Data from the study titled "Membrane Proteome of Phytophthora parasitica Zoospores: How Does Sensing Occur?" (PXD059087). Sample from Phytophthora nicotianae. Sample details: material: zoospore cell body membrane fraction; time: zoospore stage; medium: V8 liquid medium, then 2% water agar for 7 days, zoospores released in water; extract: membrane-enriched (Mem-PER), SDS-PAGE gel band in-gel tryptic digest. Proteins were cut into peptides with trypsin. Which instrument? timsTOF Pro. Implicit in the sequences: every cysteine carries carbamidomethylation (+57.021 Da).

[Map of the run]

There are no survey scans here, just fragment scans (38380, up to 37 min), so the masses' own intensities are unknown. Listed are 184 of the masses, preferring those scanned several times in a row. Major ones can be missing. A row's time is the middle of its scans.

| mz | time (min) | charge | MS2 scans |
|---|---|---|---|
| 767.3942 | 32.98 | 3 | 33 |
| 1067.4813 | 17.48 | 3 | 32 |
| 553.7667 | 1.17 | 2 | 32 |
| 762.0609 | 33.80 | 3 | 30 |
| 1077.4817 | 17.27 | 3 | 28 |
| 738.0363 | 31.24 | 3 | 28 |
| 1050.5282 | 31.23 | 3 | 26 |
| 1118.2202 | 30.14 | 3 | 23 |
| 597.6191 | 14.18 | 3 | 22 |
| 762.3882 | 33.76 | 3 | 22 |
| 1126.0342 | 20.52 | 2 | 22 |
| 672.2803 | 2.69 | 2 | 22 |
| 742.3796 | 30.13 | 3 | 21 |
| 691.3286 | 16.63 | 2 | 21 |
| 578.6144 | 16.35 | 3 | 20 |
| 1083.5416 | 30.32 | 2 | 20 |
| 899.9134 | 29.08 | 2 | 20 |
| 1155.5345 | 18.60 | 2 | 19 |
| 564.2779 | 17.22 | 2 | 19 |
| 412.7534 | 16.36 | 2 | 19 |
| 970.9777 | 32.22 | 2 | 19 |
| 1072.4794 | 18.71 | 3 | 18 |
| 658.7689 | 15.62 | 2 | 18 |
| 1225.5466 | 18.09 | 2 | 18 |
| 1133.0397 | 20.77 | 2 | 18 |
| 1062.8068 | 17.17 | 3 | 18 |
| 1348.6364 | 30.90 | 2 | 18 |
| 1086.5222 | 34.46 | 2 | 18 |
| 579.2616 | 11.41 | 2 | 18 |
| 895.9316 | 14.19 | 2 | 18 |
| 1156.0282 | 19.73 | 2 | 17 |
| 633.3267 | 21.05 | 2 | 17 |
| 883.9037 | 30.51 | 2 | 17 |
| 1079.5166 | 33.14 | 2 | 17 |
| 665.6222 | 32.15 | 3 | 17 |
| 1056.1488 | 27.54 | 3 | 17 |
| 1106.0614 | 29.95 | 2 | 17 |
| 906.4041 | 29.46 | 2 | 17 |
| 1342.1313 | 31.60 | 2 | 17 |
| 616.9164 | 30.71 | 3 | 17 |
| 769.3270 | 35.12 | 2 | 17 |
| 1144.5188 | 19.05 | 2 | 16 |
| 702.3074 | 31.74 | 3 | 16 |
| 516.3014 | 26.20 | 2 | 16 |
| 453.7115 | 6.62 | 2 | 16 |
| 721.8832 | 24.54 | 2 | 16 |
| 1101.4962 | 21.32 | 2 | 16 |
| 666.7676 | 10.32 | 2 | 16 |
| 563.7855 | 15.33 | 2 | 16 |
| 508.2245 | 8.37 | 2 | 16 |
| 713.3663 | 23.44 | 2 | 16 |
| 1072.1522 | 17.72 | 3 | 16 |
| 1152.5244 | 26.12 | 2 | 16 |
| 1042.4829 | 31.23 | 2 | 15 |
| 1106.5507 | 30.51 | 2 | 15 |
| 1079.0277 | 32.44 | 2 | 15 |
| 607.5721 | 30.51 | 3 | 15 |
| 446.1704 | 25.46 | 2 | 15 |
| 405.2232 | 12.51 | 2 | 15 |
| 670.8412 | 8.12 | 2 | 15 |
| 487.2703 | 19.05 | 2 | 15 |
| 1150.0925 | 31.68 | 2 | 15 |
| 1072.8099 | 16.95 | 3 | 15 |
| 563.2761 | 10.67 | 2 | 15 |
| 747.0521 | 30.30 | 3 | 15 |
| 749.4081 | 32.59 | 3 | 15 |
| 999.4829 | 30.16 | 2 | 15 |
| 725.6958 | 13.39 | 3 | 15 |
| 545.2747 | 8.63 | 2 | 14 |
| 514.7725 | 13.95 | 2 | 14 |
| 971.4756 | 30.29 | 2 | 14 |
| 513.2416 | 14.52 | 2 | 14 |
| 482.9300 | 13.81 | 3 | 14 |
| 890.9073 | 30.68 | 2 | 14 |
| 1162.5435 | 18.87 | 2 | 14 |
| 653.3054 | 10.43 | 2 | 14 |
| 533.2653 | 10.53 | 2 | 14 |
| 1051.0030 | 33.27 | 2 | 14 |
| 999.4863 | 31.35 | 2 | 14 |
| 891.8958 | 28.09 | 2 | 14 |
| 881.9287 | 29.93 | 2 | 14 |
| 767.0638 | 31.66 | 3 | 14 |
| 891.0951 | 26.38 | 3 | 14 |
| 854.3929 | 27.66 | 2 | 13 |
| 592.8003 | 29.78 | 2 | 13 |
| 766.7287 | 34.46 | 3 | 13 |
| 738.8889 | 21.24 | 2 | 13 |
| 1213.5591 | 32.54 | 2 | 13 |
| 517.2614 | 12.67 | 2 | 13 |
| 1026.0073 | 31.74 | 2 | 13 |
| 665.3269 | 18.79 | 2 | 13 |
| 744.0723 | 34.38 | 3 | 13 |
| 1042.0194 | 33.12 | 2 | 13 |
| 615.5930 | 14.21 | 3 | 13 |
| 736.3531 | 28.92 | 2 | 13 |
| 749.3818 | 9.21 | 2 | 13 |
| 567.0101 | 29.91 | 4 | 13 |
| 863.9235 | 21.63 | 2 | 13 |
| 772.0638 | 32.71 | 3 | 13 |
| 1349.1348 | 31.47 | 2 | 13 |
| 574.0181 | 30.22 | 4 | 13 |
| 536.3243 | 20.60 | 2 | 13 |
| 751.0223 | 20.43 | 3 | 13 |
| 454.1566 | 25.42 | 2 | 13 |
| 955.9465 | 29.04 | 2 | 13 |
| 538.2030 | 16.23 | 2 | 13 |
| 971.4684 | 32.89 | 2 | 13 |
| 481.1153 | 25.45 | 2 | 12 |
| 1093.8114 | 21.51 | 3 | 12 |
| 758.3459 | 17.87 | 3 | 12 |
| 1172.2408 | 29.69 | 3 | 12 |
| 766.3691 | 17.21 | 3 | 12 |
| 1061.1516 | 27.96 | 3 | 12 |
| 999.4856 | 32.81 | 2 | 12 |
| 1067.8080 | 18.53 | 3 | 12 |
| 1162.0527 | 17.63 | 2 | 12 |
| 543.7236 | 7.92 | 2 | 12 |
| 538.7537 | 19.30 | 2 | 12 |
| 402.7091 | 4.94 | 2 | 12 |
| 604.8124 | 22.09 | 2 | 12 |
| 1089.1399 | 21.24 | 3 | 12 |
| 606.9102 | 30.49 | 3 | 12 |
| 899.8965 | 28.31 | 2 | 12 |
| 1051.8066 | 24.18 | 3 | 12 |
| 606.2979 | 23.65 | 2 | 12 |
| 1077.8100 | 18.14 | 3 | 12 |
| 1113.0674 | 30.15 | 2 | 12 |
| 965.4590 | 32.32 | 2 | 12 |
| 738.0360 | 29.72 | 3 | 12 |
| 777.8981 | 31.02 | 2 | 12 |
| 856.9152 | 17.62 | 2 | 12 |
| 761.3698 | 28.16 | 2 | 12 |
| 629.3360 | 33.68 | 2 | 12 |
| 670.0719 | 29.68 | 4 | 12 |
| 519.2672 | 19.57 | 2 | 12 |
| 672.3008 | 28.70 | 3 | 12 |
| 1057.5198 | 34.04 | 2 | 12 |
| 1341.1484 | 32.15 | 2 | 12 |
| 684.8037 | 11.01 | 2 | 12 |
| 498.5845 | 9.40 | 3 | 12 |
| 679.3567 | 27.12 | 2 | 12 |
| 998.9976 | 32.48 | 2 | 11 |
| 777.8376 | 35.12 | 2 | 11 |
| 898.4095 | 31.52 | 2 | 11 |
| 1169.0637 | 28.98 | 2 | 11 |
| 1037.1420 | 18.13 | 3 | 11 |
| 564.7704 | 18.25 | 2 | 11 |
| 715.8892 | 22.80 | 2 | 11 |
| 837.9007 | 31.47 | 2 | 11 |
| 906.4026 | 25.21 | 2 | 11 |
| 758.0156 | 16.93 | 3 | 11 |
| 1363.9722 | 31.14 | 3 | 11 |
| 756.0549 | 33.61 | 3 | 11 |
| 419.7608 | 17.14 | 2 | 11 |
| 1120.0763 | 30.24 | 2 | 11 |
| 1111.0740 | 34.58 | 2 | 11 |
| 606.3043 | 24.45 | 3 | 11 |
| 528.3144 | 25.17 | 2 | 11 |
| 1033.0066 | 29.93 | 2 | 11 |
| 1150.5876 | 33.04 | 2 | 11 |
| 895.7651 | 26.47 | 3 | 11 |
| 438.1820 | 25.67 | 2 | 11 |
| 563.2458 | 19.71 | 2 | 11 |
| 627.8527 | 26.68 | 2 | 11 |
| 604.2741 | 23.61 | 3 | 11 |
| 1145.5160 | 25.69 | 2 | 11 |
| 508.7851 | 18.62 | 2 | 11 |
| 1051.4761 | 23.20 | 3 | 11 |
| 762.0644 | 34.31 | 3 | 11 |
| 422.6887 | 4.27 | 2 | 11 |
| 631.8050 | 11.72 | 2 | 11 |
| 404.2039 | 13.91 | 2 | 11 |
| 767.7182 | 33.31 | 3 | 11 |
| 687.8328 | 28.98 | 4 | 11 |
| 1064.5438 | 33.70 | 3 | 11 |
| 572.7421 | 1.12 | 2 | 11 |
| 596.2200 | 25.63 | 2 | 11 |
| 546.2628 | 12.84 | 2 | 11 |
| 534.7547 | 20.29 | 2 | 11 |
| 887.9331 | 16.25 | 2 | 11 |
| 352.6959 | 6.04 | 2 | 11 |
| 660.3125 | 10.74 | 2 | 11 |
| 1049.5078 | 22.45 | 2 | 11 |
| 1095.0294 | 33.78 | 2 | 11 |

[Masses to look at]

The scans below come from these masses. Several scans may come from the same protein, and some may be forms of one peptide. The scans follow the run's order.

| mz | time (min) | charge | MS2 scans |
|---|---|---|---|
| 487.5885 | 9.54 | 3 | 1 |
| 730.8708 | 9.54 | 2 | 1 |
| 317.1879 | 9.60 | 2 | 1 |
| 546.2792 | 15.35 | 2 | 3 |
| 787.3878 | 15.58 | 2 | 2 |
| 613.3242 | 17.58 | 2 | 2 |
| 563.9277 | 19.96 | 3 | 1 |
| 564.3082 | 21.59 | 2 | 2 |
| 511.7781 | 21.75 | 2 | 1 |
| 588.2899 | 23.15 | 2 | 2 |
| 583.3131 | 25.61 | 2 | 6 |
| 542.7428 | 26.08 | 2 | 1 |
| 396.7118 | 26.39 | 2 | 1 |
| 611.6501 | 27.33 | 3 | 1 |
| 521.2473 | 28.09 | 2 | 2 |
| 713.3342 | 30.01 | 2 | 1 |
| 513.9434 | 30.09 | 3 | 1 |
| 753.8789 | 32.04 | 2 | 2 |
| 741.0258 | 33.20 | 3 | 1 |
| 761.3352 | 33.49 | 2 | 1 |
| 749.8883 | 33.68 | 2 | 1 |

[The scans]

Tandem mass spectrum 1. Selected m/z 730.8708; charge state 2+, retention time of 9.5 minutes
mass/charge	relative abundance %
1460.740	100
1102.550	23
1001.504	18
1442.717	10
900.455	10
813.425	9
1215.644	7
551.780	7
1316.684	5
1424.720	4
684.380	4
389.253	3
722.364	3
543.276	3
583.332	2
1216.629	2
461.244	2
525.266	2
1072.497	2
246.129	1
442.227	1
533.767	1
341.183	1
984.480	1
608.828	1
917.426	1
First choice: SGTITTSETGHTIR
P(correct): 99%
Annotated peaks: [(341.183, "b4-18"), (389.253, "y3"), (442.227, "b5-18"), (543.276, "b6-18"), (551.780, "y10^2+"), (583.332, "y5"), (684.380, "y6"), (722.364, "prec-17^2+"), (813.425, "y7"), (900.455, "y8"), (917.426, "b10-18"), (984.480, "y9-17"), (1001.504, "y9"), (1072.497, "b11"), (1102.550, "y10"), (1215.644, "y11"), (1316.684, "y12"), (1460.740, "prec")]

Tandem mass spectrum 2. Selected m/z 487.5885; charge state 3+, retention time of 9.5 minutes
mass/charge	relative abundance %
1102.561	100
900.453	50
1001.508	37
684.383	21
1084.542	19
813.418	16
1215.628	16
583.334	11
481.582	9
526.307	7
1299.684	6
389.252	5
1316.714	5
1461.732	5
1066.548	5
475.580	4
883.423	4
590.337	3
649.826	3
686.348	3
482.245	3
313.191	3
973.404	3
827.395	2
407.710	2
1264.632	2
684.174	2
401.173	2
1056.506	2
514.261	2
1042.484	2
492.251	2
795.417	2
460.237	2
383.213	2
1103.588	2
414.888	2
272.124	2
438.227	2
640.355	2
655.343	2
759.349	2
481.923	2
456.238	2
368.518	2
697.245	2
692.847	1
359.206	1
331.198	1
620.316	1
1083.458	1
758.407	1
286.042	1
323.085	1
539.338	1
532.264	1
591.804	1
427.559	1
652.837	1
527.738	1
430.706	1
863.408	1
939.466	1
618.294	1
The same neutral mass as scan 1, at another charge and at about the same time. Recurring here: scan 1's y3, y5, y6, y7, y8, y9, y10 and y11.
First choice: SGTITTSETGHTIR
P(correct): 90%
Annotated peaks: [(389.252, "y3"), (460.237, "b5"), (481.582, "prec-18^3+"), (492.251, "y9-18^2+"), (526.307, "y4"), (527.738, "b11-18^2+"), (583.334, "y5"), (649.826, "y12-18^2+"), (684.383, "y6"), (759.349, "b8-18"), (795.417, "y7-18"), (813.418, "y7"), (883.423, "y8-17"), (900.453, "y8"), (1001.508, "y9"), (1084.542, "y10-18"), (1102.561, "y10"), (1215.628, "y11")]

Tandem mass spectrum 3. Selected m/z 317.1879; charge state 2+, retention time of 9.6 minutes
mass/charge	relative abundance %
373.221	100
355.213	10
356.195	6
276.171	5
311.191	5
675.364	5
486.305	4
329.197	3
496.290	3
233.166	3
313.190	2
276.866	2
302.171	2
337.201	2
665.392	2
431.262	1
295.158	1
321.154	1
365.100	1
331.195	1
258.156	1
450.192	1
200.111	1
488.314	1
First choice: no reliable match

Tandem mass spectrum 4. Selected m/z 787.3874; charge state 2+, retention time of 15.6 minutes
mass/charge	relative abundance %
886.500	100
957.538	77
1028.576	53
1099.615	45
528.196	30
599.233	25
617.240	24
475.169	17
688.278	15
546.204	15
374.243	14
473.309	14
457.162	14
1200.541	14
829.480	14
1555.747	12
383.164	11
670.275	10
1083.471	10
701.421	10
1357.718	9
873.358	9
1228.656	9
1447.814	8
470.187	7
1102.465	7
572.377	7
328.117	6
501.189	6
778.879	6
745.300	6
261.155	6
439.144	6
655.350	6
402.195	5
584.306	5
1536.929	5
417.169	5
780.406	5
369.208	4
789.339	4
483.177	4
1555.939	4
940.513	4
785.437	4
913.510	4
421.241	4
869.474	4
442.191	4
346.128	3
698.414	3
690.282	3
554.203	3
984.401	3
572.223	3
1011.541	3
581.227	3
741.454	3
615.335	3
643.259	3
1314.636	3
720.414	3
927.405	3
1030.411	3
First choice: ESEEAAAGQEVVINK
P(correct): 99%
Annotated peaks: [(261.155, "y2"), (328.117, "b3-18"), (346.128, "b3"), (374.243, "y3"), (457.162, "b4-18"), (473.309, "y4"), (475.169, "b4"), (528.196, "b5-18"), (546.204, "b5"), (572.377, "y5"), (599.233, "b6-18"), (617.240, "b6"), (670.275, "b7-18"), (688.278, "b7"), (701.421, "y6"), (745.300, "b8"), (778.879, "prec-17^2+"), (829.480, "y7"), (869.474, "y8-17"), (873.358, "b9"), (886.500, "y8"), (940.513, "y9-17"), (957.538, "y9"), (984.401, "b10-18"), (1011.541, "y10-17"), (1028.576, "y10"), (1083.471, "b11-18"), (1099.615, "y11"), (1200.541, "b12"), (1228.656, "y12")]

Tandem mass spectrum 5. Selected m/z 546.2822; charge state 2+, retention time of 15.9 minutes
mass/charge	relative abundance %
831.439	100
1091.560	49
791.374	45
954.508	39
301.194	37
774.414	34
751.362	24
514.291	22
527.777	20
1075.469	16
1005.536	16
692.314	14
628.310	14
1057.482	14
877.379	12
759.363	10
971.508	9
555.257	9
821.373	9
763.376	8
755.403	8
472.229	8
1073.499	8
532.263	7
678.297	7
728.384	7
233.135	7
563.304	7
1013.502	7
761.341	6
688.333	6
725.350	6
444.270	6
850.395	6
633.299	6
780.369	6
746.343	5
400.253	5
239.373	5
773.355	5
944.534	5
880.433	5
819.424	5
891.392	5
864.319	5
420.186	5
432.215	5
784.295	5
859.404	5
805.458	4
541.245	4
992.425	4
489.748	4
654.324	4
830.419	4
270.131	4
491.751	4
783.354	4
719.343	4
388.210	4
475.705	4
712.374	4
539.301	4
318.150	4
First choice: M[Oxidation]LGPNYVPGK
P(correct): 65%
Runners-up: other - 35%
Annotated peaks: [(233.135, "a2"), (318.150, "b3"), (400.253, "y4"), (628.310, "b6-64"), (692.314, "b6"), (773.355, "b7-18"), (774.414, "y7"), (791.374, "b7"), (831.439, "y8"), (944.534, "y9"), (1091.560, "prec")]

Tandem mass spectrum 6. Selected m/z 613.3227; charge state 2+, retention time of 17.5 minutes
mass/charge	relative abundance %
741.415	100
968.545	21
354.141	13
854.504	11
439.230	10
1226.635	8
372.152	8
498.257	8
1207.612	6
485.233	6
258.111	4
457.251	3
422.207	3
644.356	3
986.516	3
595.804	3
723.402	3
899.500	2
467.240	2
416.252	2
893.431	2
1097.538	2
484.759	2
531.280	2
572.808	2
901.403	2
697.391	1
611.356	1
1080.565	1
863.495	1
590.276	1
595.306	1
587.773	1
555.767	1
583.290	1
First choice: EQNIPIDATPK
P(correct): 99%
Annotated peaks: [(258.111, "b2"), (354.141, "b3-18"), (372.152, "b3"), (416.252, "y4"), (485.233, "b4"), (498.257, "PIDAT internal"), (531.280, "y5"), (644.356, "y6"), (723.402, "y7-18"), (741.415, "y7"), (854.504, "y8"), (968.545, "y9")]

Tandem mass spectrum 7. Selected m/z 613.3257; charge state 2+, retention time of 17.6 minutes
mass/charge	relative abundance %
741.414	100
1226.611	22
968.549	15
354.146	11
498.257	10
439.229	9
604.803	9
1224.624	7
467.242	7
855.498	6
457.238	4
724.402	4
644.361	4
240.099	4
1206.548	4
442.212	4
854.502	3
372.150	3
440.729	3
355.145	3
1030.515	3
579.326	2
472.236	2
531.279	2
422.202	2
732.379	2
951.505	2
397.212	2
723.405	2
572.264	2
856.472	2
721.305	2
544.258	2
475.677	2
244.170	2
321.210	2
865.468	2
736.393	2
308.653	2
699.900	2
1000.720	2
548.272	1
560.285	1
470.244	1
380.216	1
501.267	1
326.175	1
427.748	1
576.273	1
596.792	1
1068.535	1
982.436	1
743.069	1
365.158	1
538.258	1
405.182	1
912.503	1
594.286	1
Same precursor as scan 6 and at about the same time. Shared peaks include that scan's b3, y5, y6, y7, y8 and y9.
First choice: EQNIPIDATPK
P(correct): 99%
Annotated peaks: [(240.099, "b2-18"), (244.170, "y2"), (354.146, "b3-18"), (372.150, "b3"), (397.212, "PIDA internal"), (427.748, "y8^2+"), (498.257, "PIDAT internal"), (531.279, "y5"), (604.803, "prec-17^2+"), (644.361, "y6"), (723.405, "y7-18"), (724.402, "y7-17"), (741.414, "y7"), (854.502, "y8"), (951.505, "y9-17"), (968.549, "y9")]

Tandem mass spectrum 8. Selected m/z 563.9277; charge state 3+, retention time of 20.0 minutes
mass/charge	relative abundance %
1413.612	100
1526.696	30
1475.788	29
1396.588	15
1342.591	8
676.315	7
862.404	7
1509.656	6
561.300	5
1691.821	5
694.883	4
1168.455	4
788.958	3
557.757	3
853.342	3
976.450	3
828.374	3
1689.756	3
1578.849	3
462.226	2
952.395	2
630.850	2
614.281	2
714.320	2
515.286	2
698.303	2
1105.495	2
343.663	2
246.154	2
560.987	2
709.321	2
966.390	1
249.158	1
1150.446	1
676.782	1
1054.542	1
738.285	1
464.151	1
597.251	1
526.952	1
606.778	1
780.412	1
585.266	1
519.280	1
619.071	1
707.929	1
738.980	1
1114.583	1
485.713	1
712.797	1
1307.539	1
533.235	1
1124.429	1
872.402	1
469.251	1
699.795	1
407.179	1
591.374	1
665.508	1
First choice: YLADNHNWDVTDAR
P(correct): 99%
Annotated peaks: [(246.154, "y2"), (249.158, "a2"), (462.226, "y4"), (561.300, "y5"), (614.281, "y10^2+"), (676.315, "y6"), (698.303, "y12-18^2+"), (714.320, "b6"), (828.374, "b7"), (862.404, "y7"), (976.450, "y8"), (1342.591, "y11"), (1396.588, "y12-17"), (1413.612, "y12"), (1509.656, "y13-17"), (1526.696, "y13"), (1689.756, "prec")]

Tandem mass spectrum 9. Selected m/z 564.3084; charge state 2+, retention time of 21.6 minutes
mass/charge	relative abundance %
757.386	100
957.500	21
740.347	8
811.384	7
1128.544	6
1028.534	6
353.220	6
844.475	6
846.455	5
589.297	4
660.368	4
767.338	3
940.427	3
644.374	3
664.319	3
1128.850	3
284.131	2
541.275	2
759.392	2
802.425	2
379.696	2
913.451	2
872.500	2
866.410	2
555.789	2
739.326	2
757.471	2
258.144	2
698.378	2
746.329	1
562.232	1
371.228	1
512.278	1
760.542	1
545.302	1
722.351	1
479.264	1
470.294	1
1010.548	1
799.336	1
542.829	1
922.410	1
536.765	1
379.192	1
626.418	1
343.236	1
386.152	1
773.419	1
First choice: VASIPADLADR
P(correct): 99%
Annotated peaks: [(258.144, "b3"), (343.236, "a4"), (353.220, "b4-18"), (371.228, "b4"), (379.192, "y7^2+"), (555.789, "prec-17^2+"), (589.297, "y5"), (740.347, "y7-17"), (757.386, "y7"), (957.500, "y9"), (1028.534, "y10")]

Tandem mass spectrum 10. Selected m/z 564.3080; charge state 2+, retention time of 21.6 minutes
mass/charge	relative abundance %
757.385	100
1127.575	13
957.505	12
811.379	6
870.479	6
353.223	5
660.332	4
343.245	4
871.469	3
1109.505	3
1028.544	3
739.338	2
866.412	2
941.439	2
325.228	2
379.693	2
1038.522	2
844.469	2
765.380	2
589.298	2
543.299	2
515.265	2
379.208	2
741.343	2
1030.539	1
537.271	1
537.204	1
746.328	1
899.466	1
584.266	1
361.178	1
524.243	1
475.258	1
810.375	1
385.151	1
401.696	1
The same precursor as scan 9 and at about the same time. The peaks in common include that scan's y5, y7, y9 and y10.
First choice: VASIPADLADR
P(correct): 99%
Annotated peaks: [(353.223, "b4-18"), (361.178, "y3"), (589.298, "y5"), (660.332, "y6"), (757.385, "y7"), (870.479, "y8"), (957.505, "y9"), (1028.544, "y10")]

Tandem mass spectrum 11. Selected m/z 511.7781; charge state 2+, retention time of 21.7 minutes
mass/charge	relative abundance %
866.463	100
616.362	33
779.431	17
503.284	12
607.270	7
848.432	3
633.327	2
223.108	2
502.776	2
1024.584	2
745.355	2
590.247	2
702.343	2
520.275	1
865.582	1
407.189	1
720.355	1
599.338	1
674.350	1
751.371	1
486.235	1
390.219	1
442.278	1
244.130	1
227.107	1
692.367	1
First choice: GVSYLNEIK
P(correct): 99%
Annotated peaks: [(244.130, "b3"), (390.219, "y6^2+"), (407.189, "b4"), (502.776, "prec-18^2+"), (503.284, "y4"), (520.275, "b5"), (599.338, "y5-17"), (616.362, "y5"), (745.355, "b7-18"), (779.431, "y6"), (866.463, "y7")]

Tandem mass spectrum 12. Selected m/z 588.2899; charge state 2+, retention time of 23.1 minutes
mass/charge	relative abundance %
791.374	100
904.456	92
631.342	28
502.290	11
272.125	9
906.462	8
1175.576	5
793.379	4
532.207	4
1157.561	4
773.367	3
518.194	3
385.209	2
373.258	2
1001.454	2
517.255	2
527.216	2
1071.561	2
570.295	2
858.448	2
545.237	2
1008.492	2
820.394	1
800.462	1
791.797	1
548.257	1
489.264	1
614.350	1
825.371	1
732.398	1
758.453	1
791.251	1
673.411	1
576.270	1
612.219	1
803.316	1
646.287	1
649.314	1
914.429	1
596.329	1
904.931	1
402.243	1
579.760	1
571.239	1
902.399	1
First choice: DGVLCEEVVR
P(correct): 99%
Annotated peaks: [(272.125, "b3"), (373.258, "y3"), (385.209, "b4"), (502.290, "y4"), (518.194, "CEEV internal"), (532.207, "LCEE internal"), (545.237, "b5"), (631.342, "y5"), (773.367, "y6-18"), (791.374, "y6"), (803.316, "b7"), (902.399, "b8"), (904.456, "y7"), (1001.454, "b9"), (1175.576, "prec")]

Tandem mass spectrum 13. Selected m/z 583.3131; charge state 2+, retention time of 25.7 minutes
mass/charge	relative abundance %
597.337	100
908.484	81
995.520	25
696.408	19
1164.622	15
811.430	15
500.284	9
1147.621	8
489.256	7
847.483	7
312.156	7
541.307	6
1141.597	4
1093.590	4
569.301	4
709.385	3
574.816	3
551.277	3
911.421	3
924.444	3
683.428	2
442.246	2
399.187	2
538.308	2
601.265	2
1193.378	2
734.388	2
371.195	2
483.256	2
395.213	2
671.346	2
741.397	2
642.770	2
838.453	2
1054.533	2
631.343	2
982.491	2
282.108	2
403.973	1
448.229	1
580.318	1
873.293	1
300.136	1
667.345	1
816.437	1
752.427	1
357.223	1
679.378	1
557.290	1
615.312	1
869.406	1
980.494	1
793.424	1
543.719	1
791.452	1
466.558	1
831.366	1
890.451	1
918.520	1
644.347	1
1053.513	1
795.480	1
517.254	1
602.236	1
First choice: GLSPDVPPLDR
P(correct): 99%
Annotated peaks: [(312.156, "PDV internal"), (399.187, "SPDV internal"), (483.256, "y4-17"), (489.256, "y9-18^2+"), (500.284, "y4"), (551.277, "b6-18"), (569.301, "b6"), (580.318, "y5-17"), (597.337, "y5"), (679.378, "y6-17"), (696.408, "y6"), (793.424, "y7-18"), (811.430, "y7"), (908.484, "y8"), (995.520, "y9")]

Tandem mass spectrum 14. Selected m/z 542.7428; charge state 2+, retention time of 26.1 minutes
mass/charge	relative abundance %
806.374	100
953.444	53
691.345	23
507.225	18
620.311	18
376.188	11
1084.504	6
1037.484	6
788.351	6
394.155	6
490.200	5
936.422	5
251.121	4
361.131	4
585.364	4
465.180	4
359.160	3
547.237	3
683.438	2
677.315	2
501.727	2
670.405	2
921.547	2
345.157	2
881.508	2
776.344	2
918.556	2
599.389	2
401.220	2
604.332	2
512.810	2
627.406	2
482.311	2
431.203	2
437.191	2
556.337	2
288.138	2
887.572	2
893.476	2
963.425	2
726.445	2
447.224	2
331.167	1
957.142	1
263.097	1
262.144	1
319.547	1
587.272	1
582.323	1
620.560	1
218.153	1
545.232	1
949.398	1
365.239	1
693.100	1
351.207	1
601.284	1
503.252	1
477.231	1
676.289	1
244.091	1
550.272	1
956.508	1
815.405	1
First choice: MFDAIMNDK
P(correct): 99%
Annotated peaks: [(251.121, "a2"), (262.144, "y2"), (359.160, "y3-17"), (376.188, "y3"), (447.224, "FDAI internal"), (465.180, "b4"), (477.231, "y8^2+"), (490.200, "y4-17"), (507.225, "y4"), (620.311, "y5"), (691.345, "y6"), (788.351, "y7-18"), (806.374, "y7"), (936.422, "y8-17"), (953.444, "y8")]

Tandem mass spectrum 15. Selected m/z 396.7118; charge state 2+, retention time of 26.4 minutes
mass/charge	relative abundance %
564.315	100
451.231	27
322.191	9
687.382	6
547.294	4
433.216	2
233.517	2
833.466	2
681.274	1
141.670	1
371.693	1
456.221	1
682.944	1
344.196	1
First choice: no peptide assigned

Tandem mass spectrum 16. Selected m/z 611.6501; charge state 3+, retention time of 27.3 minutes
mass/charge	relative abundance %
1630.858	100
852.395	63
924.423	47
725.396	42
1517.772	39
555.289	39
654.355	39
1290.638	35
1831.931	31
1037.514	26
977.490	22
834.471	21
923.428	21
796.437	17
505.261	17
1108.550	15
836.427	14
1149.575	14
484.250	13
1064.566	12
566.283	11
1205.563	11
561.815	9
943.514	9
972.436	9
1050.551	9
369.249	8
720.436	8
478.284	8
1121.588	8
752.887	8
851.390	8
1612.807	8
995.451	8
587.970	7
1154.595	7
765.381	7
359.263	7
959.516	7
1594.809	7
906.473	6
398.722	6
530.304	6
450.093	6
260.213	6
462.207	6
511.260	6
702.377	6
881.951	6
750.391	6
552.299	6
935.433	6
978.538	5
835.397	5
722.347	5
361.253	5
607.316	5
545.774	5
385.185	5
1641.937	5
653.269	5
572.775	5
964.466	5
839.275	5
First choice: AMLNIHEDIAAVAEAHK
P(correct): 99%
Annotated peaks: [(398.722, "y8^2+"), (484.250, "y4"), (545.774, "b10-18^2+"), (555.289, "y5"), (587.970, "y16^3+"), (654.355, "y6"), (702.377, "y13^2+"), (725.396, "y7"), (750.391, "y14-18^2+"), (796.437, "y8"), (835.397, "b16-17^2+"), (924.423, "b8"), (1037.514, "b9"), (1108.550, "b10"), (1290.638, "y12"), (1517.772, "y14"), (1630.858, "y15")]

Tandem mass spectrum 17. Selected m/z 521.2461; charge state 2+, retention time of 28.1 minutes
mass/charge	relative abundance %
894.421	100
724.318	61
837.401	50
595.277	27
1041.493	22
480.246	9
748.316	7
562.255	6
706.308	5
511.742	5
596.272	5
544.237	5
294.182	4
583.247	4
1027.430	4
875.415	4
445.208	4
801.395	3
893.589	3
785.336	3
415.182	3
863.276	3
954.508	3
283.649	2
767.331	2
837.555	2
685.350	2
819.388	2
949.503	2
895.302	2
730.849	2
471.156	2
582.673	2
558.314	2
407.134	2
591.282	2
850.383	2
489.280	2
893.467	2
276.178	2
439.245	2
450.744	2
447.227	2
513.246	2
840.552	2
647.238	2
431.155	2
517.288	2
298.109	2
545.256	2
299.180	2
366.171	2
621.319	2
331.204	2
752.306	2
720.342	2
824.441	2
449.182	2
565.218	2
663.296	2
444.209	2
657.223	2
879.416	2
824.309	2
First choice: FGLEDADFK
P(correct): 99%
Annotated peaks: [(294.182, "y2"), (415.182, "GLED internal"), (447.227, "b4"), (480.246, "y4"), (544.237, "b5-18"), (562.255, "b5"), (595.277, "y5"), (706.308, "y6-18"), (724.318, "y6"), (748.316, "b7"), (819.388, "y7-18"), (837.401, "y7"), (894.421, "y8"), (1041.493, "prec")]

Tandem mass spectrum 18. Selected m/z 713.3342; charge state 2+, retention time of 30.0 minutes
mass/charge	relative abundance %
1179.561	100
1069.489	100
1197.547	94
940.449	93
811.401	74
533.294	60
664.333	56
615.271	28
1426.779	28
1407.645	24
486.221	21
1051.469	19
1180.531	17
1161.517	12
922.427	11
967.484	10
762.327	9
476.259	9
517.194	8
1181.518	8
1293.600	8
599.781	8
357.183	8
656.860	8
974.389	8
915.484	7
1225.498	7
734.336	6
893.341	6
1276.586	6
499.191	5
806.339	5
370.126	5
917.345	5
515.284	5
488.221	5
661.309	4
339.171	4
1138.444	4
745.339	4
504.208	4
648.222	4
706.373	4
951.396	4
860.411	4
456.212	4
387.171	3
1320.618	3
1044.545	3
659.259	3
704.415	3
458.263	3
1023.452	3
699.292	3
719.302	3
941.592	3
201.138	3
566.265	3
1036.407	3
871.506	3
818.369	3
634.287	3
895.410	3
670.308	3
First choice: DLQEEFMGTEVK
P(correct): 99%
Annotated peaks: [(339.171, "b3-18"), (357.183, "b3"), (458.263, "y4-18"), (486.221, "b4"), (515.284, "y5-18"), (533.294, "y5"), (615.271, "b5"), (664.333, "y6"), (734.336, "a6"), (762.327, "b6"), (811.401, "y7"), (922.427, "y8-18"), (940.449, "y8"), (1051.469, "y9-18"), (1069.489, "y9"), (1180.531, "y10-17"), (1197.547, "y10"), (1293.600, "y11-17")]

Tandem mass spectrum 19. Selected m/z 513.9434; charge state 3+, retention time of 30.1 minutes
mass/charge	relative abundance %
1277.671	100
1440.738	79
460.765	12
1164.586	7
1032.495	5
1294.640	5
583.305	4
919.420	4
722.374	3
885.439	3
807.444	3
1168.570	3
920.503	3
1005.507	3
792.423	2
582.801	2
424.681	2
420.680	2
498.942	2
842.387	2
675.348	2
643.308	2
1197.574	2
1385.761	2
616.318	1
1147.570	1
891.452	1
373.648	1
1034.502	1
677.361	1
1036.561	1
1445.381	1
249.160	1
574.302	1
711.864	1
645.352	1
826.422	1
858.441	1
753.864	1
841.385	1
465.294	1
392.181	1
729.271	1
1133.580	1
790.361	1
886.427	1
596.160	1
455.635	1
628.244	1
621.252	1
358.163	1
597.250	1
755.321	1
First choice: VYIEDLREEFVK
P(correct): 95%
Annotated peaks: [(358.163, "IED internal"), (460.765, "y7^2+"), (582.801, "y9^2+"), (711.864, "y11-18^2+"), (807.444, "y6"), (920.503, "y7"), (1147.570, "b9"), (1164.586, "y9"), (1277.671, "y10"), (1294.640, "b10"), (1440.738, "y11")]

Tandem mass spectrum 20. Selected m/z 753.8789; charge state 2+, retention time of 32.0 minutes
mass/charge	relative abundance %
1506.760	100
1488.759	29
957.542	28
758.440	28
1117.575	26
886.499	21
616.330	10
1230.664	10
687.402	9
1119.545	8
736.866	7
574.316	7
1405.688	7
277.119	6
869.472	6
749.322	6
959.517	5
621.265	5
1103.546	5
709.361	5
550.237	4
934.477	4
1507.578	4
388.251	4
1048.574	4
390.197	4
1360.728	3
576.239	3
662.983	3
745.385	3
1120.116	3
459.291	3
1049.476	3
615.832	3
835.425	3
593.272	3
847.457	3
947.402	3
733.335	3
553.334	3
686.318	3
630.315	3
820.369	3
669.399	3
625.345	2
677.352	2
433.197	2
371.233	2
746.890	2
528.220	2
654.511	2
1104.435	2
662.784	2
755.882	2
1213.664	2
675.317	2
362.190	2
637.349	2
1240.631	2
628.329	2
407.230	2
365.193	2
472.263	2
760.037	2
First choice: FELCAQALDAQLK
P(correct): 99%
Annotated peaks: [(277.119, "b2"), (371.233, "y3-17"), (388.251, "y3"), (390.197, "b3"), (459.291, "y4"), (550.237, "b4"), (574.316, "y5"), (593.272, "a5"), (615.832, "y11^2+"), (621.265, "b5"), (669.399, "y6-18"), (687.402, "y6"), (745.385, "prec-17^2+"), (749.322, "b6"), (758.440, "y7"), (820.369, "b7"), (869.472, "y8-17"), (886.499, "y8"), (957.542, "y9"), (1117.575, "y10"), (1230.664, "y11"), (1506.760, "prec")]

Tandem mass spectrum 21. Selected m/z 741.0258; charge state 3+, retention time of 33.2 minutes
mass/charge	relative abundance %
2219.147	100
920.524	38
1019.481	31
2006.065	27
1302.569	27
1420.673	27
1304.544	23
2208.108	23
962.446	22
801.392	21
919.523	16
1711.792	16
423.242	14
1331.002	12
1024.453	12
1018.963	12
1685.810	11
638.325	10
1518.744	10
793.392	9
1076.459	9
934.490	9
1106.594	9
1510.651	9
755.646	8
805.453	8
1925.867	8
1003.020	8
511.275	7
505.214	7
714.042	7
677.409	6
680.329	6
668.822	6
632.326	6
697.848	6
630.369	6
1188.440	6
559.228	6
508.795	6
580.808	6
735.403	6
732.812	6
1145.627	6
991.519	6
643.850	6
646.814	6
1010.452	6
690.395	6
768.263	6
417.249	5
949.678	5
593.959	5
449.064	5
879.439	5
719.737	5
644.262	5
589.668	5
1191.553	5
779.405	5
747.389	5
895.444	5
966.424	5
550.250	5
First choice: ALLELHLEPEDCYQSFTR
P(correct): 99%
Annotated peaks: [(423.242, "y3"), (508.795, "b9^2+"), (638.325, "y5"), (677.409, "b6"), (801.392, "y6"), (919.523, "b8"), (962.446, "y15^2+"), (1010.452, "y16-17^2+"), (1018.963, "y16^2+"), (1076.459, "y8"), (1145.627, "b10"), (1188.440, "y9-17"), (1420.673, "b12"), (1711.792, "b14")]

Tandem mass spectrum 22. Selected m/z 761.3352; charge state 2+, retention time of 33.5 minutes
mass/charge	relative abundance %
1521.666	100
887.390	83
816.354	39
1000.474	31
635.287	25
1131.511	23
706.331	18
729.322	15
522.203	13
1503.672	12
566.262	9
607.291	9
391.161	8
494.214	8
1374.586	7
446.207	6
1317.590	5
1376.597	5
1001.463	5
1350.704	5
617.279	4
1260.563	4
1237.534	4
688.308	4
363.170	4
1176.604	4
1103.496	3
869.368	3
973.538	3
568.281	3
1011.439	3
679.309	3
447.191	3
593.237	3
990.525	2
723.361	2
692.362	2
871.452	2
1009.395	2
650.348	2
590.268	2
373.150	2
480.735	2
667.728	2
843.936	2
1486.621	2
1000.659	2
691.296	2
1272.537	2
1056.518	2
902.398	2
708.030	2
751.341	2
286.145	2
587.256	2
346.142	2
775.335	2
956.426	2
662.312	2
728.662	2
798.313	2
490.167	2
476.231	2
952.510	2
First choice: FGGEMIASYFDER
P(correct): 99%
Annotated peaks: [(363.170, "a4"), (373.150, "b4-18"), (391.161, "b4"), (522.203, "b5"), (566.262, "y4"), (607.291, "a6"), (617.279, "b6-18"), (635.287, "b6"), (688.308, "b7-18"), (706.331, "b7"), (729.322, "y5"), (775.335, "b8-18"), (816.354, "y6"), (869.368, "y7-18"), (887.390, "y7"), (956.426, "b9"), (1000.474, "y8"), (1103.496, "b10"), (1131.511, "y9"), (1260.563, "y10"), (1317.590, "y11"), (1374.586, "y12"), (1521.666, "prec")]

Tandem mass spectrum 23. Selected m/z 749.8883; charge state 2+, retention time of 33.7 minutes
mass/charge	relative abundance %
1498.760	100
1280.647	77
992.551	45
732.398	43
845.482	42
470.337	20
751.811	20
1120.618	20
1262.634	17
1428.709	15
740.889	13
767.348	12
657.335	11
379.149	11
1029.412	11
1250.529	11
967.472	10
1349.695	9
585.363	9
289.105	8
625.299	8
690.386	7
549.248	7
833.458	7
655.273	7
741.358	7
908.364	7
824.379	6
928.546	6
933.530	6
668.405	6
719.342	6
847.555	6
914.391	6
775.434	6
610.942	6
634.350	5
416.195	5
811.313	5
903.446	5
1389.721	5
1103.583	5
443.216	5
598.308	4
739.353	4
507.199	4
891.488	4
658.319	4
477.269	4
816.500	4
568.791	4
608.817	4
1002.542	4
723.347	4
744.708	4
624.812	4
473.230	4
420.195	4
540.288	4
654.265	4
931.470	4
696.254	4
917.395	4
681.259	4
First choice: AFCQFIM[Oxidation]DPIIK
P(correct): 90%
Annotated peaks: [(379.149, "b3"), (470.337, "y4"), (507.199, "b4"), (549.248, "CQFI internal"), (585.363, "y5"), (654.265, "b5"), (732.398, "y6"), (741.358, "prec-17^2+"), (767.348, "b6"), (845.482, "y7"), (914.391, "b7"), (928.546, "y8-64"), (992.551, "y8"), (1029.412, "b8"), (1103.583, "y9-17"), (1120.618, "y9"), (1262.634, "y10-18"), (1280.647, "y10")]

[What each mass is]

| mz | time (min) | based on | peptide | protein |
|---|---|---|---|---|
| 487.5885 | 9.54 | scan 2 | SGTITTSETGHTIR | Translation elongation factor aEF-2 (W2JA82) |
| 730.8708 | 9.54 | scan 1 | SGTITTSETGHTIR | Translation elongation factor aEF-2 (W2JA82) |
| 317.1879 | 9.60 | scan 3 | unknown | - |
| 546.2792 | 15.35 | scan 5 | M[Oxidation]LGPNYVPGK (uncertain) | Translation elongation factor aEF-2 (W2JA82), if the peptide is right |
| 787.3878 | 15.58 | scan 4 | ESEEAAAGQEVVINK | Translation elongation factor aEF-2 (W2JA82) |
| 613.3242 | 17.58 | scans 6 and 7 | EQNIPIDATPK | Argininosuccinate synthase (A0A0W8CZD1) |
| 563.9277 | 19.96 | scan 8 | YLADNHNWDVTDAR | Translation elongation factor aEF-2 (W2JA82) |
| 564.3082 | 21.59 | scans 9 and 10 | VASIPADLADR | Malate synthase (A0A0W8AY68) |
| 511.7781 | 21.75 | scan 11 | GVSYLNEIK | Translation elongation factor aEF-2 (W2JA82) |
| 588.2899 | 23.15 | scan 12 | DGVLCEEVVR | Translation elongation factor aEF-2 (W2JA82) |
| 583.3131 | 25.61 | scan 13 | GLSPDVPPLDR | Translation elongation factor aEF-2 (W2JA82) |
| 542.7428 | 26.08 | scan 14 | MFDAIMNDK | Translation elongation factor aEF-2 (W2JA82) |
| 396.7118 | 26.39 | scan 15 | unknown | - |
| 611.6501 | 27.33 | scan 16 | AMLNIHEDIAAVAEAHK | ATP synthase subunit b (W2JYB7) |
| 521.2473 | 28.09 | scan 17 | FGLEDADFK | ATP synthase subunit b (W2JYB7) |
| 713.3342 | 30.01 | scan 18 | DLQEEFMGTEVK | Translation elongation factor aEF-2 (W2JA82) |
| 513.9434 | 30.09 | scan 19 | VYIEDLREEFVK | Argininosuccinate synthase (A0A0W8CZD1) |
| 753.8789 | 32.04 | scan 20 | FELCAQALDAQLK | Argininosuccinate synthase (A0A0W8CZD1) |
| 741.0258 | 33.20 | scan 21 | ALLELHLEPEDCYQSFTR | Translation elongation factor aEF-2 (W2JA82) |
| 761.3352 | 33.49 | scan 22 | FGGEMIASYFDER | ATP synthase subunit b (W2JYB7) |
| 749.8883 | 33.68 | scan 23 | AFCQFIM[Oxidation]DPIIK | Translation elongation factor aEF-2 (W2JA82) |

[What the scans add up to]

- Scans 1, 2, 4, 8, 11, 12, 13, 14, 18, 21 and 23: 10 peptides of Translation elongation factor aEF-2 (L914_06126, W2JA82). These scans cover residues 97-111, 179-196, 286-306, 480-493, 558-569, 634-647, 668-676, 689-698 and 843-853 of its 858 residues. Scan 5 may belong here too.
- Scans 6, 7, 19 and 20: 3 peptides of Argininosuccinate synthase (AM588_10002006, A0A0W8CZD1). These scans cover residues 64-75, 133-145 and 171-181 of its 565 residues.
- Scans 16, 17 and 22: 3 peptides of ATP synthase subunit b (L914_21235, W2JYB7). These scans cover residues 102-114, 142-158 and 290-298 of its 308 residues.